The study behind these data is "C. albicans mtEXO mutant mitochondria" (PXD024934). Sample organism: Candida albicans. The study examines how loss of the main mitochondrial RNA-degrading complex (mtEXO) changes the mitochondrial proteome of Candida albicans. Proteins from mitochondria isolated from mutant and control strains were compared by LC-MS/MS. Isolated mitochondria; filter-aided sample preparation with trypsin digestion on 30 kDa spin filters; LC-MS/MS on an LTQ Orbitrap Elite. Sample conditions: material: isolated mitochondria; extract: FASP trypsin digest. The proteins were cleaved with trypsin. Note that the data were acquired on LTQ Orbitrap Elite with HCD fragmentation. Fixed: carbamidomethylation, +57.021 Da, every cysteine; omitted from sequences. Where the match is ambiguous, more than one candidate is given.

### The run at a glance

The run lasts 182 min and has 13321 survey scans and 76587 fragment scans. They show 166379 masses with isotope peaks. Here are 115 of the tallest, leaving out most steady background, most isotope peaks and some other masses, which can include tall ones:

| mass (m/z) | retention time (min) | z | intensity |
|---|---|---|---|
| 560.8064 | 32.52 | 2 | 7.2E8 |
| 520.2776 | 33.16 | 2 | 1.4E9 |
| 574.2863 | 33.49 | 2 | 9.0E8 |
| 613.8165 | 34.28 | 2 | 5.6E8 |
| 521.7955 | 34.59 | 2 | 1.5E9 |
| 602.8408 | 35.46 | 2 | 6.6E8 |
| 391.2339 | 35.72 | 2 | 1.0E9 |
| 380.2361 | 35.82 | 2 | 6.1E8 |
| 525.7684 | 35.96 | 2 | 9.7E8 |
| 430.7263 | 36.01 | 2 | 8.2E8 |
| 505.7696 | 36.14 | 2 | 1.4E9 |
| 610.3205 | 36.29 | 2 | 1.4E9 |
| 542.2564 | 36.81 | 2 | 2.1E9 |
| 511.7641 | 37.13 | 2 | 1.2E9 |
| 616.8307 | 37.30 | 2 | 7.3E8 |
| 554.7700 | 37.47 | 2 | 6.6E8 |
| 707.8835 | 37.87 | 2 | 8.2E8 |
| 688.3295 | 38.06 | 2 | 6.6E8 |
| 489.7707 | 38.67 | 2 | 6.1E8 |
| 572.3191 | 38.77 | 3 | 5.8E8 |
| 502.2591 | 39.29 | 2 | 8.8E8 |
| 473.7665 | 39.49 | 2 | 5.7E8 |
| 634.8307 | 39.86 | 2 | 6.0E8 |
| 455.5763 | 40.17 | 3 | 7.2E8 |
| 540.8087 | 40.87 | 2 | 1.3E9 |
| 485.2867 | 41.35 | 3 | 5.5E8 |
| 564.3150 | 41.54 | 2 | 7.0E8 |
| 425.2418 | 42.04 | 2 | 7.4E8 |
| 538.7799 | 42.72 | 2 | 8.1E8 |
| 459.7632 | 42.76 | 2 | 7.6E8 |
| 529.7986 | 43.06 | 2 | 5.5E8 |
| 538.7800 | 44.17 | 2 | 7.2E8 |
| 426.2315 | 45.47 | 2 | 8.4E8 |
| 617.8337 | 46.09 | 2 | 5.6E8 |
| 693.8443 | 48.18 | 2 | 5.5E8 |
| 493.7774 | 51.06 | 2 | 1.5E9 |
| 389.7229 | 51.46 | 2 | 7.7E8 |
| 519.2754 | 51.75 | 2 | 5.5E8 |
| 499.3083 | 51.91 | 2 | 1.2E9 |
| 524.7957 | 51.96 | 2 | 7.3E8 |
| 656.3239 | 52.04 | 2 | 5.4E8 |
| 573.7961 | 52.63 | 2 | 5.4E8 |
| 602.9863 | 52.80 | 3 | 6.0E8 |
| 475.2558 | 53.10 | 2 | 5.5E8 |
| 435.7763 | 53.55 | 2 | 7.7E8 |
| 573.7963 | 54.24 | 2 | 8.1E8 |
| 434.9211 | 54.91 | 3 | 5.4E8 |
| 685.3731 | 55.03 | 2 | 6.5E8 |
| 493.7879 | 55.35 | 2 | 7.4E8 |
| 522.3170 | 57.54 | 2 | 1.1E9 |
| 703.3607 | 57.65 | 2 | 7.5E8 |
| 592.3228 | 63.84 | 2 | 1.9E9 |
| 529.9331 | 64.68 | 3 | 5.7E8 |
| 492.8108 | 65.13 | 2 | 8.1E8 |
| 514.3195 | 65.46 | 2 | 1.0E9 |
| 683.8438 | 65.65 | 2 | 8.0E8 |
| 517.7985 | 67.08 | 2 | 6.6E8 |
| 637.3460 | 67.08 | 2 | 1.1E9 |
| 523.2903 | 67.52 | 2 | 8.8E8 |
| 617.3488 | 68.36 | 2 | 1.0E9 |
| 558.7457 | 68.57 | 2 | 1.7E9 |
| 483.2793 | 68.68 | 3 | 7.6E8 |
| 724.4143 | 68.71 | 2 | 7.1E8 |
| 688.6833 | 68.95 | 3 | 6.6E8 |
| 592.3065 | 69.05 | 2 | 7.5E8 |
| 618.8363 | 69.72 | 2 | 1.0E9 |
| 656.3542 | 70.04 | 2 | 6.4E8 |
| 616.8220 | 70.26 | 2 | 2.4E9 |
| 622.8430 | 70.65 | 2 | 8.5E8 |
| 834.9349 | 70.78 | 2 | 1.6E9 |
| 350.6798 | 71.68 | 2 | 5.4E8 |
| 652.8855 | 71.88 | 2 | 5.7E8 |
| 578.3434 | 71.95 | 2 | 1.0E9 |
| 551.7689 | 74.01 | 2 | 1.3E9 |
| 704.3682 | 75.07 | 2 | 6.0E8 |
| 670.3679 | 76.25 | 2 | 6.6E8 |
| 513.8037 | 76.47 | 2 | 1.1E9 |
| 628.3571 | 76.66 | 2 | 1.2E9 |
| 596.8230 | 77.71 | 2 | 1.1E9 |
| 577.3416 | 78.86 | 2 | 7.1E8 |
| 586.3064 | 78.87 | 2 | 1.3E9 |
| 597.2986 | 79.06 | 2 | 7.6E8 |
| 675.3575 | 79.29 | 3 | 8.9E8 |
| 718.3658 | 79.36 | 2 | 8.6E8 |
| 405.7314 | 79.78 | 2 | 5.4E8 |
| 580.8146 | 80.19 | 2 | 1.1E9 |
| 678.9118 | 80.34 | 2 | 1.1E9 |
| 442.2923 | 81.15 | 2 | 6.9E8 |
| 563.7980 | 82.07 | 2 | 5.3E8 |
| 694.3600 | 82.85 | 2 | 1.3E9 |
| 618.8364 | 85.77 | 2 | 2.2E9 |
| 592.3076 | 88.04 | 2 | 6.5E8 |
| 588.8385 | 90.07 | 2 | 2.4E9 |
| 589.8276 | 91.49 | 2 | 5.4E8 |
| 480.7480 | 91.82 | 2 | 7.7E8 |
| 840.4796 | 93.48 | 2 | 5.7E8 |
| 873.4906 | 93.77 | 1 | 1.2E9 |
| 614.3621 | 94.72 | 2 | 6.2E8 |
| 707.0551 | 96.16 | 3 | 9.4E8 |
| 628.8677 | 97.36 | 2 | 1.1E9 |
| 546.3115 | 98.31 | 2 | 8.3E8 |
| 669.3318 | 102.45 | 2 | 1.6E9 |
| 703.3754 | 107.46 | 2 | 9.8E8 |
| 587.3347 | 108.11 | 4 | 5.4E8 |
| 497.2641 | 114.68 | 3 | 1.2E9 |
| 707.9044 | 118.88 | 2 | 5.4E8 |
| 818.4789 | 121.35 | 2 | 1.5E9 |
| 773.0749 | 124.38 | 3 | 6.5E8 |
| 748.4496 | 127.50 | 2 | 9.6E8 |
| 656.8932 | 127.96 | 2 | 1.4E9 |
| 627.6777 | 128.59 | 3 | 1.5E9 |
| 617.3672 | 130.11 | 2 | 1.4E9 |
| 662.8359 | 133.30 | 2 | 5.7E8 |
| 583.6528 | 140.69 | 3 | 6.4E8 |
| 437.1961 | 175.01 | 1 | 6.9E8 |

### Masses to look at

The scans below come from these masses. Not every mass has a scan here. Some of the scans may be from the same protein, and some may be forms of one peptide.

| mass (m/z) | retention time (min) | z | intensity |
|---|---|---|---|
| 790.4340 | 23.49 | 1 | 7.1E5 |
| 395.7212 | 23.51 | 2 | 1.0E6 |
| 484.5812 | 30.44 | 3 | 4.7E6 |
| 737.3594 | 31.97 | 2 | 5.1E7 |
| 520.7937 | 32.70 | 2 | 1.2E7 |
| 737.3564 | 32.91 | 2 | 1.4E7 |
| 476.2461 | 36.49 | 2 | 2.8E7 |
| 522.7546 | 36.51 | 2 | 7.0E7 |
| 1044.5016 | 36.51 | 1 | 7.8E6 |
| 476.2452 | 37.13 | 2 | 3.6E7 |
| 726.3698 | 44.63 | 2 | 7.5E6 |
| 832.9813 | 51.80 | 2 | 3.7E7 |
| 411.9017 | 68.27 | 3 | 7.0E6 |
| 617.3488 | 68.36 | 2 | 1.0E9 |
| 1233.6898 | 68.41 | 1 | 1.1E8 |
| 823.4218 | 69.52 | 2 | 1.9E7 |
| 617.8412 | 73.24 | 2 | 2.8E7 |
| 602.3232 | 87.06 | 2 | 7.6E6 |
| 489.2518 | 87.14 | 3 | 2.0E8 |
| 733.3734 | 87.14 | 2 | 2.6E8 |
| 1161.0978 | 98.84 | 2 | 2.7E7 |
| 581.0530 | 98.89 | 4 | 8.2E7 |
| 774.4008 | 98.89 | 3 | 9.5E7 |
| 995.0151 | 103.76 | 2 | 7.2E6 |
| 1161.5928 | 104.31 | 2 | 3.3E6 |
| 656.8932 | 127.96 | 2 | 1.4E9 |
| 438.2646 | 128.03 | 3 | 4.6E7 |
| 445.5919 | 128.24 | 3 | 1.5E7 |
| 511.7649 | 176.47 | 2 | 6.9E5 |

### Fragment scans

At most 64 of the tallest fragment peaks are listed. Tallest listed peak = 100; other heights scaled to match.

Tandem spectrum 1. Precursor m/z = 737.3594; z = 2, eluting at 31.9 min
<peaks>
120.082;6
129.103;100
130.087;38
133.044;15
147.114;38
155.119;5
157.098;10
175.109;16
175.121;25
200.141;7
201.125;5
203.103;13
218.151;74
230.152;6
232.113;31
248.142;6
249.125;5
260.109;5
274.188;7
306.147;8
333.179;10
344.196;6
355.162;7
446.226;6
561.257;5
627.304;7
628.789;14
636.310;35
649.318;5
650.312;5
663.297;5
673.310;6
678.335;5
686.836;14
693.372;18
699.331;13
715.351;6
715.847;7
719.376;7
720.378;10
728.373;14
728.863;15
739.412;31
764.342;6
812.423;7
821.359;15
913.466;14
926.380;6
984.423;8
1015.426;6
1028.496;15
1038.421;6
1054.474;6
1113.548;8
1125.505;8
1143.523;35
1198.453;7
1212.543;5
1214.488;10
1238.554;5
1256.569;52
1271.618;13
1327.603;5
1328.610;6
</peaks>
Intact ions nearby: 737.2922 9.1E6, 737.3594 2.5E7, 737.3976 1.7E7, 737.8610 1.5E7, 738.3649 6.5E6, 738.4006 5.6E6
Likeliest peptide: TTKDDTISASVDAK with a sodium ion in place of a proton (+21.982 Da); the site is not settled (confidence 0.90)
Source protein: Mitochondrial outer membrane protein porin (POR1, P83781)
Explained peaks:
  129.103 y(1)-H2O
  130.087 y(1)-NH3
  147.114 y(1)
  175.109 a(2)
  200.141 y(2)-H2O
  201.125 y(2)-NH3
  203.103 b(2)
  218.151 y(2)
  230.152 int TK
  355.162 y(3)
  446.226 b(4)
  561.257 b(5)
  627.304 y(12)-H2O^2+
  628.789 b(12)^2+
  636.310 y(12)^2+
  686.836 y(13)^2+
  699.331 y(7)
  812.423 y(8)
  913.466 y(9)
  1028.496 y(10)
  1125.505 y(11)-H2O
  1143.523 y(11)
  1238.554 b(12)-H2O
  1256.569 b(12)
  1271.618 y(12)
  1327.603 b(13)
  1328.610 b(13) isotope

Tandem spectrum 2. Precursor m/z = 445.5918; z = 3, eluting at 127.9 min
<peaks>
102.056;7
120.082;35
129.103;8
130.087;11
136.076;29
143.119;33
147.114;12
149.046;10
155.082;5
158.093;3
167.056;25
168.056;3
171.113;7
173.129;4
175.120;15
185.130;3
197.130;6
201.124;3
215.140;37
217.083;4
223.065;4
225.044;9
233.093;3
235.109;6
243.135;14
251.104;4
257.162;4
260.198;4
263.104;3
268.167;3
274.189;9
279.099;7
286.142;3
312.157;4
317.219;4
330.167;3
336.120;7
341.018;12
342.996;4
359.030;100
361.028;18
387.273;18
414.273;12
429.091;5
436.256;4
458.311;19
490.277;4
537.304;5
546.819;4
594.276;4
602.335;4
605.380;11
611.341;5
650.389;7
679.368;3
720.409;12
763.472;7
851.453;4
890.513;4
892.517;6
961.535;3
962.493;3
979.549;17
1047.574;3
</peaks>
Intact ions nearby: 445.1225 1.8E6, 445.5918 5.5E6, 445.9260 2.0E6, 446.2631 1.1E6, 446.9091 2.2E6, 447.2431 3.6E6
Likeliest peptide: unknown

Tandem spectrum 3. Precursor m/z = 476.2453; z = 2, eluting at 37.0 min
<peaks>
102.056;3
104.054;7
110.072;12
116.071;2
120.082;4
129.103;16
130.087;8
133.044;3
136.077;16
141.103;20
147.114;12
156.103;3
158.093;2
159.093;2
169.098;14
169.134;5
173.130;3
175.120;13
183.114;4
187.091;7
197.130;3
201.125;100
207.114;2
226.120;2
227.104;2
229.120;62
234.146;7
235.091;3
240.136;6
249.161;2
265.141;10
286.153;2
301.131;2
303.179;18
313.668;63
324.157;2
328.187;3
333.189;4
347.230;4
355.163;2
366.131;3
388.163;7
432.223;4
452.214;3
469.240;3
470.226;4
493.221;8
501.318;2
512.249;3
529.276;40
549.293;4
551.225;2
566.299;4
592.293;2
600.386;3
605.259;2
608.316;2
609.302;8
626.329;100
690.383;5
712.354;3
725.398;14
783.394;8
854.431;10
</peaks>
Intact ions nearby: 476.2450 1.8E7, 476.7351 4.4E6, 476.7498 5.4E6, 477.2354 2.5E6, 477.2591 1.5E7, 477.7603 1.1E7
Likeliest peptide: PAAYSDLSK (confidence 0.95)
Source protein: Mitochondrial outer membrane protein porin (POR1, P83781)
Explained peaks:
  129.103 y(1)-H2O
  130.087 y(1)-NH3
  136.077 Imm-Y
  141.103 a(2)
  147.114 y(1)
  169.098 b(2)
  234.146 y(2)
  240.136 b(3)
  347.230 y(3)
  549.293 y(5)
  605.259 b(6)
  712.354 y(6)
  783.394 y(7)
  854.431 y(8)

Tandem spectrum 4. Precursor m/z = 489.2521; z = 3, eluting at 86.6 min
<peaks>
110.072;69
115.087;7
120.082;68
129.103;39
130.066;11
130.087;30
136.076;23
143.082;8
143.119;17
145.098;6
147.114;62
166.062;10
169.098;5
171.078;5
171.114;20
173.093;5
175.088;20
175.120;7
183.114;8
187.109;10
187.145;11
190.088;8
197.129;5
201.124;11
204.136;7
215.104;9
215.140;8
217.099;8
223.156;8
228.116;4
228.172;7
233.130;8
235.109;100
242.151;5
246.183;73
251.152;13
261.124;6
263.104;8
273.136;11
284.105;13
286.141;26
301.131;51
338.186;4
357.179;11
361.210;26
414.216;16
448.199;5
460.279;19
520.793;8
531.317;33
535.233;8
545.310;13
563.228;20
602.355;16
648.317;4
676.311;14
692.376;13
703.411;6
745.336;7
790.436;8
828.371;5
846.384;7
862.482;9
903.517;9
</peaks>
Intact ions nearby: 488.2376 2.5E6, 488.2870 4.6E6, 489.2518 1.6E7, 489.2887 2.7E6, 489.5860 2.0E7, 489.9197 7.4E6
Likeliest peptide: DFYHLSTAAVDVK (confidence 0.99)
Source protein: Mitochondrial outer membrane protein porin (POR1, P83781)
Explained peaks:
  110.072 Imm-H
  115.087 int AA-CO
  120.082 Imm-F
  129.103 y(1)-H2O
  130.087 y(1)-NH3
  136.076 Imm-Y
  143.082 int AA
  143.119 int AV-CO
  145.098 int TA-CO
  147.114 y(1)
  171.114 int AV
  173.093 int TA
  183.114 int LS-H2O
  187.109 int VD-CO
  201.124 int LS
  215.104 int VD
  223.156 int HL-CO
  228.172 y(2)-H2O
  235.109 a(2)
  242.151 int AAV
  246.183 y(2)
  251.152 int HL
  263.104 b(2)
  273.136 int YH-CO
  286.141 int AVD
  301.131 int YH
  338.186 int HLS
  357.179 int AAVD
  361.210 y(3)
  414.216 int YHL
  448.199 int FYH
  460.279 y(4)
  520.793 y(10)^2+
  531.317 y(5)
  535.233 a(4)
  563.228 b(4)
  602.355 y(6)
  648.317 a(5)
  676.311 b(5)
  745.336 b(6)-H2O
  790.436 y(8)
  846.384 b(7)-H2O
  903.517 y(9)

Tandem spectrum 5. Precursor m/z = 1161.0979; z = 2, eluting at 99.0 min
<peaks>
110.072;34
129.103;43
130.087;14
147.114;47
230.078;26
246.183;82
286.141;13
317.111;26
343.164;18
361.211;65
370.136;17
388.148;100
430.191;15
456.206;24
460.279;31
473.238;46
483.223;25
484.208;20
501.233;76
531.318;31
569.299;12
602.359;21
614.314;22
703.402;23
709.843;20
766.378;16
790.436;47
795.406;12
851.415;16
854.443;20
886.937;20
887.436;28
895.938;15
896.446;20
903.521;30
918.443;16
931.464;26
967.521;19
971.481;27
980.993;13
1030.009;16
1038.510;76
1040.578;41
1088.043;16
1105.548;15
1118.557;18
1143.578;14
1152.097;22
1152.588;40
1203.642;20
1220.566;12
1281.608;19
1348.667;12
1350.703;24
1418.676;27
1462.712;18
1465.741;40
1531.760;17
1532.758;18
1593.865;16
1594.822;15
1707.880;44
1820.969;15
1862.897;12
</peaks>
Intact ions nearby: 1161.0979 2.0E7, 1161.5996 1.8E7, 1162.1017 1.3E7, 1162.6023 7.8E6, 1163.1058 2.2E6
Against scan 4, this peptide measures about 855.45 Da heavier. Shared peaks include scan 4's y(1), y(2), y(3), y(4), y(5), y(6), y(8) and y(9). Shifted by that mass: that scan's b(2) to 1118.557 (b(10) here), b(4) to 1418.676 (b(12) here), b(5) to 1531.760 (b(13) here).
Likeliest peptide: ASNDLINKDFYHLSTAAVDVK (confidence 0.99)
Source protein: Mitochondrial outer membrane protein porin (POR1, P83781)
Explained peaks:
  110.072 Imm-H
  129.103 y(1)-H2O
  130.087 y(1)-NH3
  147.114 y(1)
  230.078 int ND
  246.183 y(2)
  286.141 int AVD
  317.111 int SND
  343.164 int NDL
  361.211 y(3)
  370.136 b(4)-H2O
  388.148 b(4)
  460.279 y(4)
  473.238 a(5)
  483.223 b(5)-H2O
  484.208 b(5)-NH3
  501.233 b(5)
  531.318 y(5)
  602.359 y(6)
  614.314 b(6)
  703.402 y(7)
  709.843 b(12)^2+
  766.378 b(13)^2+
  790.436 y(8)
  851.415 b(15)-H2O^2+
  854.443 y(15)^2+
  886.937 b(16)-H2O^2+
  887.436 b(16)-NH3^2+
  895.938 b(16)^2+
  896.446 b(16)^2+ isotope
  903.521 y(9)
  931.464 b(17)^2+
  967.521 y(17)^2+
  971.481 b(9)
  980.993 b(18)^2+
  1038.510 b(19)^2+
  1040.578 y(10)
  1088.043 b(20)^2+
  1118.557 b(10)
  1152.097 precursor-H2O^2+
  1152.588 precursor-NH3^2+
  1203.642 y(11)
  1281.608 b(11)
  1350.703 y(12)
  1418.676 b(12)
  1465.741 y(13)
  1531.760 b(13)
  1532.758 b(13) isotope
  1707.880 y(15)
  1820.969 y(16)

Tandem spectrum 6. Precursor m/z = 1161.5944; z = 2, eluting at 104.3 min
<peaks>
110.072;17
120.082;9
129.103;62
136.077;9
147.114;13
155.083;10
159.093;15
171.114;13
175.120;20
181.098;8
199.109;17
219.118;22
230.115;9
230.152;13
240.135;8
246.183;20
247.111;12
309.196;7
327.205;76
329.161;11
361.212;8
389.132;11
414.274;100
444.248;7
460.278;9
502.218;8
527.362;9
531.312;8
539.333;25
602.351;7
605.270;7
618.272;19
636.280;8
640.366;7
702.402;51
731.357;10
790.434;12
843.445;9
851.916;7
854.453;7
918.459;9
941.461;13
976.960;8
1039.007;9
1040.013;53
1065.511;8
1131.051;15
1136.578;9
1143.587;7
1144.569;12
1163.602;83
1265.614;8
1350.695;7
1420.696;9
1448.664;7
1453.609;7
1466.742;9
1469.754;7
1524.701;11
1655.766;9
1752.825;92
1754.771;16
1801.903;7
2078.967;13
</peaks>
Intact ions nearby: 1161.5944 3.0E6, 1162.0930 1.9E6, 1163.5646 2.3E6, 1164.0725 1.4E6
Against scan 5, the neutral mass is about 0.99 Da heavier. The peaks in common include scan 5's y(2), y(3), y(4), y(5), y(6), y(8), y(12) and y(15)^2+. Moved by the same mass, divided by the ion's charge: scan 5's b(4) to 389.132, b(5) to 502.218, b(19)^2+ to 1039.007.
Likeliest peptide: ASN[+0.9840]DLINKDFYHLSTAAVDVK (confidence 0.85)
Source protein: Mitochondrial outer membrane protein porin (POR1, P83781)
Explained peaks:
  110.072 Imm-H
  120.082 Imm-F
  129.103 y(1)-H2O
  136.077 Imm-Y
  147.114 y(1)
  246.183 y(2)
  361.212 y(3)
  389.132 b(4)
  460.278 y(4)
  502.218 b(5)
  531.312 y(5)
  602.351 y(6)
  790.434 y(8)
  851.916 b(15)-H2O^2+
  854.453 y(15)^2+
  1039.007 b(19)^2+
  1350.695 y(12)

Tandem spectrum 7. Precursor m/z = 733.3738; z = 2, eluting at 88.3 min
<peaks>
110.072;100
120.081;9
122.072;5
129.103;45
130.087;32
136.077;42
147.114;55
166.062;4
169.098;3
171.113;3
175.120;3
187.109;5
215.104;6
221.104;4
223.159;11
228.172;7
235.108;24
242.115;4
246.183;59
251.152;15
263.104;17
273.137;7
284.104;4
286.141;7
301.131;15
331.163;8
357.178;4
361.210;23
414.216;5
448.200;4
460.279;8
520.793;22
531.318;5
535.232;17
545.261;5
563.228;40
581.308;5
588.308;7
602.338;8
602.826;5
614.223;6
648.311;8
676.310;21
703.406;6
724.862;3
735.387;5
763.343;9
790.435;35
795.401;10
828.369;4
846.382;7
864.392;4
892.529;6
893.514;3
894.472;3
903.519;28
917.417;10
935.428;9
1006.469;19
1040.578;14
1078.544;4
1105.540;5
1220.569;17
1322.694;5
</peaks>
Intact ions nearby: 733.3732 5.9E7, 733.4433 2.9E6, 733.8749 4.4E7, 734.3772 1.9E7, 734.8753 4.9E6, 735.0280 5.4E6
Same neutral mass as scan 4, in a different charge state, but 2 min later. Shared peaks include scan 4's y(1), y(2), y(3), y(4), y(5), y(8), y(9) and y(10)^2+.
Likeliest peptide: DFYHLSTAAVDVK (confidence 0.99)
Source protein: Mitochondrial outer membrane protein porin (POR1, P83781)
Explained peaks:
  110.072 Imm-H
  120.081 Imm-F
  129.103 y(1)-H2O
  130.087 y(1)-NH3
  136.077 Imm-Y
  147.114 y(1)
  171.113 int AV
  187.109 int VD-CO
  215.104 int VD
  223.159 int HL-CO
  228.172 y(2)-H2O
  235.108 a(2)
  246.183 y(2)
  251.152 int HL
  263.104 b(2)
  273.137 int YH-CO
  286.141 int AVD
  301.131 int YH
  331.163 int STAA
  357.178 int AAVD
  361.210 y(3)
  414.216 int YHL
  448.200 int FYH
  460.279 y(4)
  520.793 y(10)^2+
  531.318 y(5)
  535.232 a(4)
  563.228 b(4)
  676.310 b(5)
  703.406 y(7)
  724.862 precursor-NH3^2+
  763.343 b(6)
  790.435 y(8)
  846.382 b(7)-H2O
  864.392 b(7)
  903.519 y(9)
  917.417 b(8)-H2O
  935.428 b(8)
  1006.469 b(9)
  1040.578 y(10)
  1105.540 b(10)
  1220.569 b(11)

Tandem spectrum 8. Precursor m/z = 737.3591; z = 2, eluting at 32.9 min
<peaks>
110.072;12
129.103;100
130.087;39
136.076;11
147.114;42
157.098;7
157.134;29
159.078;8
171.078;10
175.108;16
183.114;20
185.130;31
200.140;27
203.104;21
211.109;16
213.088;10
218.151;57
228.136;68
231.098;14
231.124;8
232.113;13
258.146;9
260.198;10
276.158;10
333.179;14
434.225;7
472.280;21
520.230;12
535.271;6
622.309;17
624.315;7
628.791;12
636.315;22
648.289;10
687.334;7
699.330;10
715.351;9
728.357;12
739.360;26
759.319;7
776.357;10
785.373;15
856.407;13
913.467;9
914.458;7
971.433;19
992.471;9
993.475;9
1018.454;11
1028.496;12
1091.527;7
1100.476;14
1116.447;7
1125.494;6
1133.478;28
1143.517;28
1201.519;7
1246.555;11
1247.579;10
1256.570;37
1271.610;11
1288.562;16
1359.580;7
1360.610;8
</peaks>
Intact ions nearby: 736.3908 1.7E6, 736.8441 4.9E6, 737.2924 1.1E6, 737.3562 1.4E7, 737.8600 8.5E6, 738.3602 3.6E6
Same precursor as scan 1. The peaks in common include scan 1's y(1), y(2), y(7), y(9), y(10), y(11), y(12) and y(12)^2+.
Likeliest peptide: TTKDDTISASVDAK plus a sodium ion in place of a proton (+21.982 Da), site not determined (confidence 0.90)
Source protein: Mitochondrial outer membrane protein porin (POR1, P83781)
Explained peaks:
  129.103 y(1)-H2O
  130.087 y(1)-NH3
  147.114 y(1)
  175.108 a(2)
  200.140 y(2)-H2O
  203.104 b(2)
  218.151 y(2)
  258.146 int ASV
  628.791 b(12)^2+
  636.315 y(12)^2+
  699.330 y(7)
  728.357 precursor-H2O^2+
  913.467 y(9)
  1028.496 y(10)
  1143.517 y(11)
  1256.570 b(12)
  1271.610 y(12)

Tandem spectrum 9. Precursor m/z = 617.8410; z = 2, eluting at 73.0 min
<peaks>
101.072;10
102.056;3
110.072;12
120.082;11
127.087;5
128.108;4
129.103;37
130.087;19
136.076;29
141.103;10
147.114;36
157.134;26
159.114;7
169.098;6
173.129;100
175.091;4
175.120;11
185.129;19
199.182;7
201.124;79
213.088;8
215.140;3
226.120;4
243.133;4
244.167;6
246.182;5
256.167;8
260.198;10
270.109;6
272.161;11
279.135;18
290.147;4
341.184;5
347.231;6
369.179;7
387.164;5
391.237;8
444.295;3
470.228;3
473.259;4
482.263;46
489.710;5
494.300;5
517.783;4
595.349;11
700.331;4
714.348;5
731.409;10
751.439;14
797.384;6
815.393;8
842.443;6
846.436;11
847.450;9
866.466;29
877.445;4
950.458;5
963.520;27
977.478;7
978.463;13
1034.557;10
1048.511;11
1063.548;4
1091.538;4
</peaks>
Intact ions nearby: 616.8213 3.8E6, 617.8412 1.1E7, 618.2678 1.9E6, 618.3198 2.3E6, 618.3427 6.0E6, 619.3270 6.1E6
Likeliest peptide: TVAPN[+0.9840]GVTFTVK (confidence 0.99)
Source protein: Mitochondrial outer membrane protein porin (POR1, P83781)
Explained peaks:
  120.082 Imm-F
  129.103 y(1)-H2O
  130.087 y(1)-NH3
  141.103 int AP-CO
  147.114 y(1)
  169.098 int AP
  173.129 a(2)
  201.124 b(2)
  213.088 int PN[+0.9840]
  244.167 a(3)
  246.182 y(2)
  270.109 int PN[+0.9840]G
  272.161 b(3)
  347.231 y(3)
  369.179 int PN[+0.9840]GV
  470.228 int PN[+0.9840]GVT
  473.259 y(9)-H2O^2+
  482.263 y(9)^2+
  494.300 y(4)
  517.783 y(10)^2+
  595.349 y(5)
  751.439 y(7)
  866.466 y(8)
  963.520 y(9)
  1034.557 y(10)

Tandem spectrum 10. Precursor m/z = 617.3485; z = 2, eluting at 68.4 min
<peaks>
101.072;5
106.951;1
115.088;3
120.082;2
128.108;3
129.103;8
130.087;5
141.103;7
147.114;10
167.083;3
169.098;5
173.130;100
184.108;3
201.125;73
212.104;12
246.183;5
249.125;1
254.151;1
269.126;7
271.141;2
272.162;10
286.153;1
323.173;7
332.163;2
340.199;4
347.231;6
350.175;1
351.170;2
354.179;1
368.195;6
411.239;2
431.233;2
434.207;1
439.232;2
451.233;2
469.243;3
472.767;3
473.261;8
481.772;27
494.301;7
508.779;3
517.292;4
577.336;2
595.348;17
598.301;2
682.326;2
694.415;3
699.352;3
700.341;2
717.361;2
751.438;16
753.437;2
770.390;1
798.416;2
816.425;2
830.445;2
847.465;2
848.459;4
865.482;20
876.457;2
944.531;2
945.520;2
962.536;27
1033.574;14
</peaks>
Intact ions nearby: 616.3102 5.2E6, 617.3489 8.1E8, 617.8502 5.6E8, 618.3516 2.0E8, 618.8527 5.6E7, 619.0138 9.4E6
Relative to scan 9, the neutral mass is about 0.99 Da lighter. Shared peaks include scan 9's b(2), b(3), y(1), y(2), y(3), y(4), y(5) and y(7). Shifted by that mass, divided by the ion's charge: that scan's y(8) to 865.482, y(9) to 962.536, y(9)^2+ to 481.772, y(10) to 1033.574, y(10)^2+ to 517.292.
Likeliest peptide: TVAPNGVTFTVK (confidence 0.99)
Source protein: Mitochondrial outer membrane protein porin (POR1, P83781)
Explained peaks:
  120.082 Imm-F
  129.103 y(1)-H2O
  130.087 y(1)-NH3
  141.103 int AP-CO
  147.114 y(1)
  169.098 int AP
  173.130 a(2)
  184.108 int PN-CO
  201.125 b(2)
  212.104 int PN
  246.183 y(2)
  249.125 int TF
  254.151 b(3)-H2O
  269.126 int PNG
  271.141 int NGV
  272.162 b(3)
  332.163 int TFT-H2O
  347.231 y(3)
  350.175 int TFT
  368.195 int PNGV
  469.243 int PNGVT
  472.767 y(9)-H2O^2+
  473.261 y(9)-NH3^2+
  481.772 y(9)^2+
  494.301 y(4)
  508.779 y(10)-NH3^2+
  517.292 y(10)^2+
  577.336 y(5)-H2O
  595.348 y(5)
  694.415 y(6)
  751.438 y(7)
  847.465 y(8)-H2O
  848.459 y(8)-NH3
  865.482 y(8)
  944.531 y(9)-H2O
  962.536 y(9)
  1033.574 y(10)

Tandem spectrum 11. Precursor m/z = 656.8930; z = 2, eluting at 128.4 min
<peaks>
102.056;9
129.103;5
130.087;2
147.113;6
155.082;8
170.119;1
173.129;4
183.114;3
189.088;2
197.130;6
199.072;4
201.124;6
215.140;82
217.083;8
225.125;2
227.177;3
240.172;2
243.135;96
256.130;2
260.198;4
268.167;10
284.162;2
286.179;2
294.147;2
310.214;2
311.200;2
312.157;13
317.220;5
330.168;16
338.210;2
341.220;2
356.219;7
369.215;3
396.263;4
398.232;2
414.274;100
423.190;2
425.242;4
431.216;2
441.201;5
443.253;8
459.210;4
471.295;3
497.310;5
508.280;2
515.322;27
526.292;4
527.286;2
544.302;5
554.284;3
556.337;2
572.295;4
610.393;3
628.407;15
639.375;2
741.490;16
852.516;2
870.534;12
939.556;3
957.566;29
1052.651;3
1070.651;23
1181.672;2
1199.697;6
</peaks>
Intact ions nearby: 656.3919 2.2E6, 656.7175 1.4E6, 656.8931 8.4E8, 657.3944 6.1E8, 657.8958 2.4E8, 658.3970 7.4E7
Likeliest peptide: IELSELLTPGLK (confidence 0.99)
Source protein: Mitochondrial outer membrane protein porin (POR1, P83781)
Explained peaks:
  102.056 Imm-E
  129.103 y(1)-H2O
  130.087 y(1)-NH3
  147.113 y(1)
  155.082 int PG
  173.129 int LS-CO
  183.114 int LS-H2O
  189.088 int SE-CO
  199.072 int SE-H2O
  201.124 int LS
  215.140 a(2)
  217.083 int SE
  225.125 b(2)-H2O
  227.177 int LL
  243.135 b(2)
  256.130 int TPG
  260.198 y(2)
  268.167 int PGL
  312.157 int ELS-H2O
  317.220 y(3)
  330.168 int ELS
  338.210 b(3)-H2O
  356.219 b(3)
  369.215 int LTPG
  396.263 y(4)-H2O
  414.274 y(4)
  425.242 b(4)-H2O
  443.253 b(4)
  459.210 int ELSE
  497.310 y(5)-H2O
  515.322 y(5)
  544.302 a(5)
  554.284 b(5)-H2O
  572.295 b(5)
  610.393 y(6)-H2O
  628.407 y(6)
  741.490 y(7)
  852.516 y(8)-H2O
  870.534 y(8)
  939.556 y(9)-H2O
  957.566 y(9)
  1052.651 y(10)-H2O
  1070.651 y(10)
  1199.697 y(11)

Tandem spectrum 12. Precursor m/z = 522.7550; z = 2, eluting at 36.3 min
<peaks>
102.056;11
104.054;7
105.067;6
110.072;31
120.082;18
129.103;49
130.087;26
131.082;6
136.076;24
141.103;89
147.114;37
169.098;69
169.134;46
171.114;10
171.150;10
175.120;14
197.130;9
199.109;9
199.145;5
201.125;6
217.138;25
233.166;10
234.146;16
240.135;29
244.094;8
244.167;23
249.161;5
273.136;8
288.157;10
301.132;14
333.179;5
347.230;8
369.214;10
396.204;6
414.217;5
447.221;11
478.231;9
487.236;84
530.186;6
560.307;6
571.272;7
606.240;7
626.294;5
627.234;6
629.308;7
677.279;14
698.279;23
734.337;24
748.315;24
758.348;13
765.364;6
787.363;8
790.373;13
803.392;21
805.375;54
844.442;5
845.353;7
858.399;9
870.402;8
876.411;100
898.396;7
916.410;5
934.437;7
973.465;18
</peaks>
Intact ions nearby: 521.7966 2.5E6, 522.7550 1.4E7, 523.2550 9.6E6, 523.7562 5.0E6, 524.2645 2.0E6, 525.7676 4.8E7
Against scan 3, the neutral mass is about 93.02 Da heavier. Recurring here: scan 3's y(1), y(2) and y(3). Moved by the same mass: scan 3's b(6) to 698.279 (b(7) here), y(6) to 805.375 (y(7) here), y(7) to 876.411 (y(8) here).
Likeliest peptide: APAAYSDLSK + a sodium ion in place of a proton (+21.982 Da) (site open) (confidence 0.90)
Source protein: Mitochondrial outer membrane protein porin (POR1, P83781)
Explained peaks:
  129.103 y(1)-H2O
  130.087 y(1)-NH3
  136.076 Imm-Y
  141.103 a(2)
  147.114 y(1)
  169.098 b(2)
  201.125 int LS
  234.146 y(2)
  240.135 b(3)
  347.230 y(3)
  478.231 y(9)-H2O^2+
  487.236 y(9)^2+
  571.272 y(5)
  698.279 b(7)
  734.337 y(6)
  787.363 y(7)-H2O
  805.375 y(7)
  858.399 y(8)-H2O
  870.402 a(9)
  876.411 y(8)
  898.396 b(9)
  973.465 y(9)

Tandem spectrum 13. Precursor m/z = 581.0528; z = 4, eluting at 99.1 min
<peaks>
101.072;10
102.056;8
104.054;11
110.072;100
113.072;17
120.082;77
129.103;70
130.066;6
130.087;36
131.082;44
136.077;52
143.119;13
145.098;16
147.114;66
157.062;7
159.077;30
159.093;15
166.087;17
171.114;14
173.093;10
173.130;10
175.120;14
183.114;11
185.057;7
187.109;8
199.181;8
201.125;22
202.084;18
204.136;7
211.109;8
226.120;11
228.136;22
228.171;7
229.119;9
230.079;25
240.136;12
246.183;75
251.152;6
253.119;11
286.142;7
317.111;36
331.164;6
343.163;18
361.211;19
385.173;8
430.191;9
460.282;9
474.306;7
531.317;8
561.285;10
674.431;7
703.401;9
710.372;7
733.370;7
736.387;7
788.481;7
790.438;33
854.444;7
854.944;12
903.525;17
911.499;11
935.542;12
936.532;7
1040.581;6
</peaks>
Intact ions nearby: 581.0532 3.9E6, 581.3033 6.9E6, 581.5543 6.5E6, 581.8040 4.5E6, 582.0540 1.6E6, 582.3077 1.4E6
Same neutral mass as scan 5, in a different charge state and at about the same time. Recurring here: scan 5's y(3), y(4), y(5), y(7), y(8), y(9), y(10) and y(15)^2+.
Likeliest peptide: ASNDLINKDFYHLSTAAVDVK (confidence 0.99)
Source protein: Mitochondrial outer membrane protein porin (POR1, P83781)
Explained peaks:
  110.072 Imm-H
  120.082 Imm-F
  129.103 y(1)-H2O
  130.087 y(1)-NH3
  131.082 a(2)
  136.077 Imm-Y
  143.119 int AV-CO
  145.098 int TA-CO
  147.114 y(1)
  159.077 b(2)
  171.114 int AV
  173.093 int TA
  173.130 int LS-CO
  183.114 int LS-H2O
  201.125 int LS
  202.084 int SN
  228.136 int IN
  228.171 y(2)-H2O
  229.119 int DL
  230.079 int ND
  246.183 y(2)
  251.152 int HL
  286.142 int AVD
  317.111 int SND
  331.164 int STAA
  343.163 int NDL
  361.211 y(3)
  460.282 y(4)
  531.317 y(5)
  561.285 int FYHL
  703.401 y(7)
  733.370 y(13)^2+
  790.438 y(8)
  854.444 y(15)^2+
  854.944 y(15)^2+ isotope
  903.525 y(9)
  1040.581 y(10)

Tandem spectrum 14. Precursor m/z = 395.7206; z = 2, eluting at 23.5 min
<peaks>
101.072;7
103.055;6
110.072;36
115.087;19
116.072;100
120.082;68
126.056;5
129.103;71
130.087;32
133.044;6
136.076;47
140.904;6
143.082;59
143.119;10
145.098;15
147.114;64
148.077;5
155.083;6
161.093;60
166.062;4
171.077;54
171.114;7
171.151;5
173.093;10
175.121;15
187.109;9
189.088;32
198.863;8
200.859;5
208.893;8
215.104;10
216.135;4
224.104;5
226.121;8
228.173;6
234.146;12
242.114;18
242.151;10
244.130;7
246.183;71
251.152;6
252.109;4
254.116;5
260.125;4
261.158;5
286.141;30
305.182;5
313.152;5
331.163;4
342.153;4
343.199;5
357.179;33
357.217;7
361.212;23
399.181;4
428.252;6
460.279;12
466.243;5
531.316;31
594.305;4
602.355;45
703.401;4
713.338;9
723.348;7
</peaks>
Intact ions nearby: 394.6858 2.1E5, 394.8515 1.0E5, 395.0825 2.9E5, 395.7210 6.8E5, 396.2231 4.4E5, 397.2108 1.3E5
Compared with scan 7, this peptide measures about 675.31 Da lighter. Recurring here: that scan's y(1), y(2), y(3), y(4), y(5) and y(7). Moved by the same mass: scan 7's b(7) to 189.088 (b(2) here), b(8) to 260.125 (b(3) here), b(9) to 331.163 (b(4) here).
Likeliest peptide: STAAVDVK (confidence 0.99)
Source protein: Mitochondrial outer membrane protein porin (POR1, P83781)
Explained peaks:
  129.103 y(1)-H2O
  130.087 y(1)-NH3
  147.114 y(1)
  161.093 a(2)
  171.077 b(2)-H2O
  189.088 b(2)
  226.121 int TAA-H2O
  228.173 y(2)-H2O
  242.114 b(3)-H2O
  242.151 int AAV
  244.130 int TAA
  246.183 y(2)
  260.125 b(3)
  286.141 int AVD
  313.152 b(4)-H2O
  331.163 b(4)
  343.199 y(3)-H2O
  357.179 int AAVD
  361.212 y(3)
  460.279 y(4)
  531.316 y(5)
  602.355 y(6)
  703.401 y(7)

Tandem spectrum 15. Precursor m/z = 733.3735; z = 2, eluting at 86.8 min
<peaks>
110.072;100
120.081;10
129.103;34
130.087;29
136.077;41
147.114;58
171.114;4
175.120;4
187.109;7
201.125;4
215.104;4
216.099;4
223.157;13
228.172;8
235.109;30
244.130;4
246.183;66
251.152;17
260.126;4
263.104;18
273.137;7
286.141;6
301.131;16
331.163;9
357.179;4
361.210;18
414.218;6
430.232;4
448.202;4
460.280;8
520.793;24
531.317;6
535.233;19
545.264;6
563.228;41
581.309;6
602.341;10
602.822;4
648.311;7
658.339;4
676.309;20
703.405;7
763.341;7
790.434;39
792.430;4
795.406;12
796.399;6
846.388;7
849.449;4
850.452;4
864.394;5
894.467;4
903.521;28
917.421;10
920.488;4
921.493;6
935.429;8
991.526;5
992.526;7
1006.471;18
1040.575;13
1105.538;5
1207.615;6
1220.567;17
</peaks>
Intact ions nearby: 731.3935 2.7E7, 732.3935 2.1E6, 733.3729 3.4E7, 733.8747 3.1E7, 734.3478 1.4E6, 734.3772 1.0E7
Same precursor as scan 7, but 2 min earlier. Recurring here: scan 7's y(3), y(4), y(5), y(7), y(8), y(9), y(10) and y(10)^2+.
Likeliest peptide: DFYHLSTAAVDVK (confidence 0.99)
Source protein: Mitochondrial outer membrane protein porin (POR1, P83781)
Explained peaks:
  110.072 Imm-H
  120.081 Imm-F
  129.103 y(1)-H2O
  130.087 y(1)-NH3
  136.077 Imm-Y
  147.114 y(1)
  171.114 int AV
  187.109 int VD-CO
  201.125 int LS
  215.104 int VD
  223.157 int HL-CO
  228.172 y(2)-H2O
  235.109 a(2)
  244.130 int TAA
  246.183 y(2)
  251.152 int HL
  260.126 int STA
  263.104 b(2)
  273.137 int YH-CO
  286.141 int AVD
  301.131 int YH
  331.163 int STAA
  357.179 int AAVD
  361.210 y(3)
  414.218 int YHL
  448.202 int FYH
  460.280 y(4)
  520.793 y(10)^2+
  531.317 y(5)
  535.233 a(4)
  563.228 b(4)
  676.309 b(5)
  703.405 y(7)
  763.341 b(6)
  790.434 y(8)
  846.388 b(7)-H2O
  864.394 b(7)
  903.521 y(9)
  917.421 b(8)-H2O
  935.429 b(8)
  1006.471 b(9)
  1040.575 y(10)
  1105.538 b(10)
  1220.567 b(11)

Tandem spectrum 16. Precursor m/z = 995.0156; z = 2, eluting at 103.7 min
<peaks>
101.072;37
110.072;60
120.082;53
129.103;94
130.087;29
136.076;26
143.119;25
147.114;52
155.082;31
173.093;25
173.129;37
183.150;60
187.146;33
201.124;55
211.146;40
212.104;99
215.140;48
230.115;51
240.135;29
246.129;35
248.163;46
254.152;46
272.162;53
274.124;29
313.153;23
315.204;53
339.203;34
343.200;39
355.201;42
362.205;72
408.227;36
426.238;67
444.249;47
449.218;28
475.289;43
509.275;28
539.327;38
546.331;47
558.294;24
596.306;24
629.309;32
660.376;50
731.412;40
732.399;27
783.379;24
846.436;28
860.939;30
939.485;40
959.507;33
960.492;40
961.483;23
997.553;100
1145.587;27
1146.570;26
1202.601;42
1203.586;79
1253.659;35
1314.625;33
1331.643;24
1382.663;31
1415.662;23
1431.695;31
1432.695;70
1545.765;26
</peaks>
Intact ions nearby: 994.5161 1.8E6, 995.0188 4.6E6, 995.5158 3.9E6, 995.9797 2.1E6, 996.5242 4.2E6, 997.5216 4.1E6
Likeliest peptide: ATGLTLTQGWNN[+0.9840]ANALNTK (confidence 0.90)
Source protein: Mitochondrial outer membrane protein porin (POR1, P83781)
Explained peaks:
  101.072 Imm-Q
  129.103 y(1)-H2O
  130.087 y(1)-NH3
  147.114 y(1)
  155.082 b(2)-H2O
  173.093 b(2)
  187.146 int LT-CO
  212.104 b(3)-H2O
  215.140 int LT
  230.115 b(3)
  248.163 y(2)
  254.152 int TGL-H2O
  272.162 int TGL
  315.204 a(4)
  343.200 b(4)
  362.205 y(3)
  426.238 b(5)-H2O
  444.249 b(5)
  475.289 y(4)
  539.327 b(6)-H2O
  546.331 y(5)
  660.376 y(6)
  731.412 y(7)
  846.436 y(8)
  960.492 y(9)
  1146.570 y(10)
  1203.586 y(11)
  1314.625 y(12)-NH3
  1331.643 y(12)
  1415.662 y(13)-NH3
  1432.695 y(13)
  1545.765 y(14)

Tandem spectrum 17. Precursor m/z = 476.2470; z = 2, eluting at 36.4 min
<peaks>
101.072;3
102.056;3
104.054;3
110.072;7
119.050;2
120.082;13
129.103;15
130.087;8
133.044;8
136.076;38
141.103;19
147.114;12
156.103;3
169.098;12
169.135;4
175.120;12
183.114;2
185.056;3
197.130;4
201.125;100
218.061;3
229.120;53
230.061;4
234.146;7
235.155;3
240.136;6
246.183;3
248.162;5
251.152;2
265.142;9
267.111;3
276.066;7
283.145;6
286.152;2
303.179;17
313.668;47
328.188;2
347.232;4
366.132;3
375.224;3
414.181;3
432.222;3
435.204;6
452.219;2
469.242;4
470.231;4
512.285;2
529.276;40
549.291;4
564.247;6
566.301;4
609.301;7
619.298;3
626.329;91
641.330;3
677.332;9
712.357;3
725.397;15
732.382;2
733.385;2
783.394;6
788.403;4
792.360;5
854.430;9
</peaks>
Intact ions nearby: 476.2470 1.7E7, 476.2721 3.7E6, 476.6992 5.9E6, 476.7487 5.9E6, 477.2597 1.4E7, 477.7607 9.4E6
The same precursor as scan 3. Recurring here: scan 3's b(3), y(1), y(2), y(3), y(5), y(6), y(7) and y(8).
Likeliest peptide: PAAYSDLSK (confidence 0.95)
Source protein: Mitochondrial outer membrane protein porin (POR1, P83781)
Explained peaks:
  129.103 y(1)-H2O
  130.087 y(1)-NH3
  136.076 Imm-Y
  141.103 a(2)
  147.114 y(1)
  169.098 b(2)
  234.146 y(2)
  240.136 b(3)
  347.232 y(3)
  549.291 y(5)
  712.357 y(6)
  783.394 y(7)
  854.430 y(8)

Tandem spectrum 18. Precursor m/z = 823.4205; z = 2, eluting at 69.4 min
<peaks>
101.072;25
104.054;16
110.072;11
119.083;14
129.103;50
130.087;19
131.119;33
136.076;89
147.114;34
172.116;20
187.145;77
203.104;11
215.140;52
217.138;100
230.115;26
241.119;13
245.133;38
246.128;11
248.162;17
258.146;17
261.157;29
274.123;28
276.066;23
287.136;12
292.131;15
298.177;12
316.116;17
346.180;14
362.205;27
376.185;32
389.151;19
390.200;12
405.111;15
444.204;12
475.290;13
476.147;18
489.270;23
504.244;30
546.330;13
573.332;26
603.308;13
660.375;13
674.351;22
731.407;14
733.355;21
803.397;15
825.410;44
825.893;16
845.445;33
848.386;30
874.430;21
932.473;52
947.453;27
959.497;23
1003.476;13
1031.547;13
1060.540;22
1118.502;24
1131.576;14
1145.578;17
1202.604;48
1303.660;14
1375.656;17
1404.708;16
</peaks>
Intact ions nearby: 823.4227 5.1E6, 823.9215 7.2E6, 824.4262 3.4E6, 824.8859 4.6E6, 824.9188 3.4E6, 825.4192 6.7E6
Against scan 16, this peptide measures about 343.19 Da lighter. Recurring here: scan 16's y(1), y(2), y(3), y(4), y(5), y(6) and y(7).
Likeliest peptide: TLTQGWNNANALNTK (confidence 0.99)
Source protein: Mitochondrial outer membrane protein porin (POR1, P83781)
Explained peaks:
  101.072 Imm-Q
  129.103 y(1)-H2O
  130.087 y(1)-NH3
  147.114 y(1)
  187.145 a(2)
  215.140 b(2)
  248.162 y(2)
  287.136 int TQG
  298.177 b(3)-H2O
  362.205 y(3)
  475.290 y(4)
  546.330 y(5)
  660.375 y(6)
  731.407 y(7)
  845.445 y(8)
  959.497 y(9)
  1145.578 y(10)
  1202.604 y(11)

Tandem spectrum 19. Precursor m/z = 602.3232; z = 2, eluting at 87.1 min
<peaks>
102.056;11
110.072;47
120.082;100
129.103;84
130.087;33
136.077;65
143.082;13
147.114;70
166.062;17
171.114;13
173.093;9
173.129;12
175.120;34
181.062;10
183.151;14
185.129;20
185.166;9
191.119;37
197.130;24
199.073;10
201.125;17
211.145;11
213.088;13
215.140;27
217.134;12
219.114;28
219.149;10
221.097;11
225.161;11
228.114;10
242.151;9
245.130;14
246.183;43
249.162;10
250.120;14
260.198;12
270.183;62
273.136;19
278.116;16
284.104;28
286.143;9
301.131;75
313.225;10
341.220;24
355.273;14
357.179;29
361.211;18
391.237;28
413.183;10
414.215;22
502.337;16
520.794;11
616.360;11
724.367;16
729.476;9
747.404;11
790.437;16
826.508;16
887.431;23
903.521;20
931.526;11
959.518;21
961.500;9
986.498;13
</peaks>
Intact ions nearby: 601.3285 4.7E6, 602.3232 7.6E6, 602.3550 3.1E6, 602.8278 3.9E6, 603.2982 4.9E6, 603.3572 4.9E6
Relative to scan 15, the neutral mass is about 262.10 Da lighter. The peaks in common include that scan's y(1), y(2), y(3), y(8), y(9) and y(10)^2+. Moved by the same mass: that scan's b(4) to 301.131 (b(2) here), b(5) to 414.215 (b(3) here).
Likeliest peptide: YHLSTAAVDVK (confidence 0.99)
Source protein: Mitochondrial outer membrane protein porin (POR1, P83781)
Explained peaks:
  110.072 Imm-H
  129.103 y(1)-H2O
  130.087 y(1)-NH3
  136.077 Imm-Y
  147.114 y(1)
  242.151 int AAV
  246.183 y(2)
  273.136 a(2)
  286.143 int AVD
  301.131 b(2)
  357.179 int AAVD
  361.211 y(3)
  414.215 b(3)
  520.794 y(10)^2+
  790.437 y(8)
  903.521 y(9)

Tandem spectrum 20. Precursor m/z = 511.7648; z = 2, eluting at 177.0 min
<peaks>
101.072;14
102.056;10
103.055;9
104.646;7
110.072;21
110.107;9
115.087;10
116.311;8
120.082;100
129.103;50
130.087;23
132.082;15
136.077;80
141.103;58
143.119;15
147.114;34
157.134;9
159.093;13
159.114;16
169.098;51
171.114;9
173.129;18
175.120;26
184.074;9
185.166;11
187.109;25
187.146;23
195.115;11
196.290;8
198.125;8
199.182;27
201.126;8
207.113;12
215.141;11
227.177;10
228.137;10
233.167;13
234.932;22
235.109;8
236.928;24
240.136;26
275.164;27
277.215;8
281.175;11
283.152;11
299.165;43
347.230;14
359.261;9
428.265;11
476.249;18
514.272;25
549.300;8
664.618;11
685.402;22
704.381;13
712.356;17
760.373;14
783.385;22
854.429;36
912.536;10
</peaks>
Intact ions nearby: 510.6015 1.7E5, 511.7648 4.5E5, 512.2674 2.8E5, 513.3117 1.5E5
Against scan 12, this peptide measures about 21.98 Da lighter. Recurring here: that scan's b(2), b(3), y(1) and y(3). Shifted by that mass, divided by the ion's charge: that scan's y(6) to 712.356, y(7) to 783.385, y(8) to 854.429, y(9)^2+ to 476.249.
Likeliest peptide: APAAYSDLSK (confidence 0.99)
Source protein: Mitochondrial outer membrane protein porin (POR1, P83781)
Explained peaks:
  129.103 y(1)-H2O
  130.087 y(1)-NH3
  136.077 Imm-Y
  141.103 a(2)
  147.114 y(1)
  169.098 b(2)
  240.136 b(3)
  347.230 y(3)
  476.249 y(9)^2+
  712.356 y(6)
  783.385 y(7)
  854.429 y(8)

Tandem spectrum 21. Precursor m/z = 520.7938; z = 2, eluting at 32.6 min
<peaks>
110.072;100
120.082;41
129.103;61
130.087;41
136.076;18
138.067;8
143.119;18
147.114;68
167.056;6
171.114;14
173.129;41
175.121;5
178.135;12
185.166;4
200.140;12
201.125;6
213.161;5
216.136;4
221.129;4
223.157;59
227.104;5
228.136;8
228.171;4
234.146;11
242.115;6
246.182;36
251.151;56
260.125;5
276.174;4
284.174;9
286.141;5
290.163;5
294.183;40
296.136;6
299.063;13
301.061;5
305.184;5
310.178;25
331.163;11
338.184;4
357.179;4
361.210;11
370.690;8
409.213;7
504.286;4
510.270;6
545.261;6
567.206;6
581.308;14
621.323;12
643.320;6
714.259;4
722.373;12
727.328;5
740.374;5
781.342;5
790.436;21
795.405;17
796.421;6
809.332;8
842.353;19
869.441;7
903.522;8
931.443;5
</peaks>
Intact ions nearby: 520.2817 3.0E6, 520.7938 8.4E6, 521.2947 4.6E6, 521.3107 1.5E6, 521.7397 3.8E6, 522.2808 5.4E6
Relative to scan 19, this peptide measures about 163.06 Da lighter. Recurring here: that scan's y(1), y(2), y(3), y(8) and y(9). Moved by the same mass: that scan's b(3) to 251.151 (b(2) here).
Likeliest peptide: HLSTAAVDVK (confidence 0.99)
Source protein: Mitochondrial outer membrane protein porin (POR1, P83781)
Explained peaks:
  110.072 Imm-H
  129.103 y(1)-H2O
  130.087 y(1)-NH3
  143.119 int AV-CO
  147.114 y(1)
  171.114 int AV
  173.129 int LS-CO
  201.125 int LS
  223.157 a(2)
  228.171 y(2)-H2O
  242.115 int STA-H2O
  246.182 y(2)
  251.151 b(2)
  260.125 int STA
  286.141 int AVD
  331.163 int STAA
  338.184 b(3)
  357.179 int AAVD
  361.210 y(3)
  510.270 b(5)
  581.308 b(6)
  790.436 y(8)
  795.405 b(8)
  903.522 y(9)

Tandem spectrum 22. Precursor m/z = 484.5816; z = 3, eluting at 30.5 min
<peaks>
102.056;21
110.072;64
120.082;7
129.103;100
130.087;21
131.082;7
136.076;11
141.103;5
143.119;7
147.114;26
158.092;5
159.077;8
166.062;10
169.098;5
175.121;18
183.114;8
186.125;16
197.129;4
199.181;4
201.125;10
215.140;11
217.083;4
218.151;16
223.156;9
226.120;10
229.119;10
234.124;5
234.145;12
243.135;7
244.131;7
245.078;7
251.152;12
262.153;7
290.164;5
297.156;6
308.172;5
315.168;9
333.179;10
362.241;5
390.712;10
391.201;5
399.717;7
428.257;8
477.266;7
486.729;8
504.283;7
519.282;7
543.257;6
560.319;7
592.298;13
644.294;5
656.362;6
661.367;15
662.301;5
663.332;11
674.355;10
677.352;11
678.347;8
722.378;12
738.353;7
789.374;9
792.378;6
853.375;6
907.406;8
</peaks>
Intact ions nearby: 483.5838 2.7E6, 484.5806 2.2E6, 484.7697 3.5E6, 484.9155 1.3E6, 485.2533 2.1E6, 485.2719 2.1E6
Against scan 8, the neutral mass is about 21.98 Da lighter. Recurring here: that scan's y(1) and y(2). Shifted by that mass: scan 8's y(7) to 677.352.
Likeliest peptide: TTKDDTISASVDAK (confidence 0.90)
Source protein: Mitochondrial outer membrane protein porin (POR1, P83781)
Explained peaks:
  129.103 y(1)-H2O
  130.087 y(1)-NH3
  147.114 y(1)
  201.125 y(2)-NH3
  218.151 y(2)
  315.168 y(3)-H2O
  333.179 y(3)
  519.282 y(5)
  644.294 b(6)-H2O
  662.301 b(6)
  677.352 y(7)

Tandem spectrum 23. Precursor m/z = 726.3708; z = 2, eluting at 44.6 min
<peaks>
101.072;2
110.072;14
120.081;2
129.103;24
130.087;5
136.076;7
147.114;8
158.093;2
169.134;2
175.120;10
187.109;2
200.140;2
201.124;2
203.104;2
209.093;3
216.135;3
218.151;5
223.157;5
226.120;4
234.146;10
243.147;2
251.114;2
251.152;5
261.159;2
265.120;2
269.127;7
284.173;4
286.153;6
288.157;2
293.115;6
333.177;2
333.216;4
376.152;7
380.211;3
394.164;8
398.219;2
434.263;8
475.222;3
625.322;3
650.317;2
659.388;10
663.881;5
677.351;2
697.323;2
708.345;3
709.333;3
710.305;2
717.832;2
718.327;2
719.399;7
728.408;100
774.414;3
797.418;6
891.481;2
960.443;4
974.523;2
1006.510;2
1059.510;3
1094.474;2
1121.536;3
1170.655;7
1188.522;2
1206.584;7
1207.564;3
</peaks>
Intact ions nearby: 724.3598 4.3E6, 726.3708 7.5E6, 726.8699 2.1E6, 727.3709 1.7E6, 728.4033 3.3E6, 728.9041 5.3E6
Same neutral mass as scan 22, in a different charge state, but 14 min later. Recurring here: that scan's y(1), y(2), y(3) and y(7).
Likeliest peptide: TTKDDTISASVDAK (confidence 0.90)
Source protein: Mitochondrial outer membrane protein porin (POR1, P83781)
Explained peaks:
  129.103 y(1)-H2O
  130.087 y(1)-NH3
  147.114 y(1)
  200.140 y(2)-H2O
  201.124 y(2)-NH3
  203.104 b(2)
  218.151 y(2)
  333.177 y(3)
  625.322 y(12)^2+
  677.351 y(7)
  891.481 y(9)
  1006.510 y(10)
  1121.536 y(11)

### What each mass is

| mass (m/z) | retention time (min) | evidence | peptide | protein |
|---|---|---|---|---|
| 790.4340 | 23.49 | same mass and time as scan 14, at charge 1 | STAAVDVK | POR1 |
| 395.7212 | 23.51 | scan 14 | STAAVDVK | POR1 |
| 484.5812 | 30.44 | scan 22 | TTKDDTISASVDAK | POR1 |
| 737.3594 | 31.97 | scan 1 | TTKDDTISASVDAK plus a sodium ion in place of a proton (+21.982 Da), site not determined | POR1 |
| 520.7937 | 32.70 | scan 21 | HLSTAAVDVK | POR1 |
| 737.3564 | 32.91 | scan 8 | TTKDDTISASVDAK with a sodium ion in place of a proton (+21.982 Da) (unlocalised) | POR1 |
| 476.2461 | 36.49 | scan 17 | PAAYSDLSK | POR1 |
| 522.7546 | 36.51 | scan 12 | APAAYSDLSK, carrying a sodium ion in place of a proton (+21.982 Da) at an undetermined site | POR1 |
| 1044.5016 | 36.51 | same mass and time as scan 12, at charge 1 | APAAYSDLSK, carrying a sodium ion in place of a proton (+21.982 Da) at an undetermined site | POR1 |
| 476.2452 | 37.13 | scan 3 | PAAYSDLSK | POR1 |
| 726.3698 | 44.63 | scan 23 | TTKDDTISASVDAK | POR1 |
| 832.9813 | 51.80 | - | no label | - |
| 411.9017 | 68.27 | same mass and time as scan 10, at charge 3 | TVAPNGVTFTVK | POR1 |
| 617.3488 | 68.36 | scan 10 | TVAPNGVTFTVK | POR1 |
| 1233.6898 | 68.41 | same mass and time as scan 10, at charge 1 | TVAPNGVTFTVK | POR1 |
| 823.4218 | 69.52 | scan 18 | TLTQGWNNANALNTK | POR1 |
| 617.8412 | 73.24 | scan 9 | TVAPN[+0.9840]GVTFTVK | POR1 |
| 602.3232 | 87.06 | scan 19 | YHLSTAAVDVK | POR1 |
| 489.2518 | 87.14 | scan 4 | DFYHLSTAAVDVK | POR1 |
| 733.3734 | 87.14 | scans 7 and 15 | DFYHLSTAAVDVK | POR1 |
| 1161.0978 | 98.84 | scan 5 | ASNDLINKDFYHLSTAAVDVK | POR1 |
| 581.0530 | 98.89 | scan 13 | ASNDLINKDFYHLSTAAVDVK | POR1 |
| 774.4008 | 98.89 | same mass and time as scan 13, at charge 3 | ASNDLINKDFYHLSTAAVDVK | POR1 |
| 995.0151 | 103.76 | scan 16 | ATGLTLTQGWNN[+0.9840]ANALNTK | POR1 |
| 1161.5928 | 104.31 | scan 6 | ASN[+0.9840]DLINKDFYHLSTAAVDVK | POR1 |
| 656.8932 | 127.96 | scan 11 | IELSELLTPGLK | POR1 |
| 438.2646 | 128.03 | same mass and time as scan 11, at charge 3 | IELSELLTPGLK | POR1 |
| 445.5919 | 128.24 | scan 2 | no label | - |
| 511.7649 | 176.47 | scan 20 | APAAYSDLSK | POR1 |

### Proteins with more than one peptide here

- Scans 1, 3, 4, 5, 6, 7, 8, 9, 10, 11, 12, 13, 14, 15, 16, 17, 18, 19, 20, 21, 22 and 23: 12 peptides of Mitochondrial outer membrane protein porin (POR1, P83781). These scans cover residues 2-44, 47-60 and 65-95 of its 282 residues.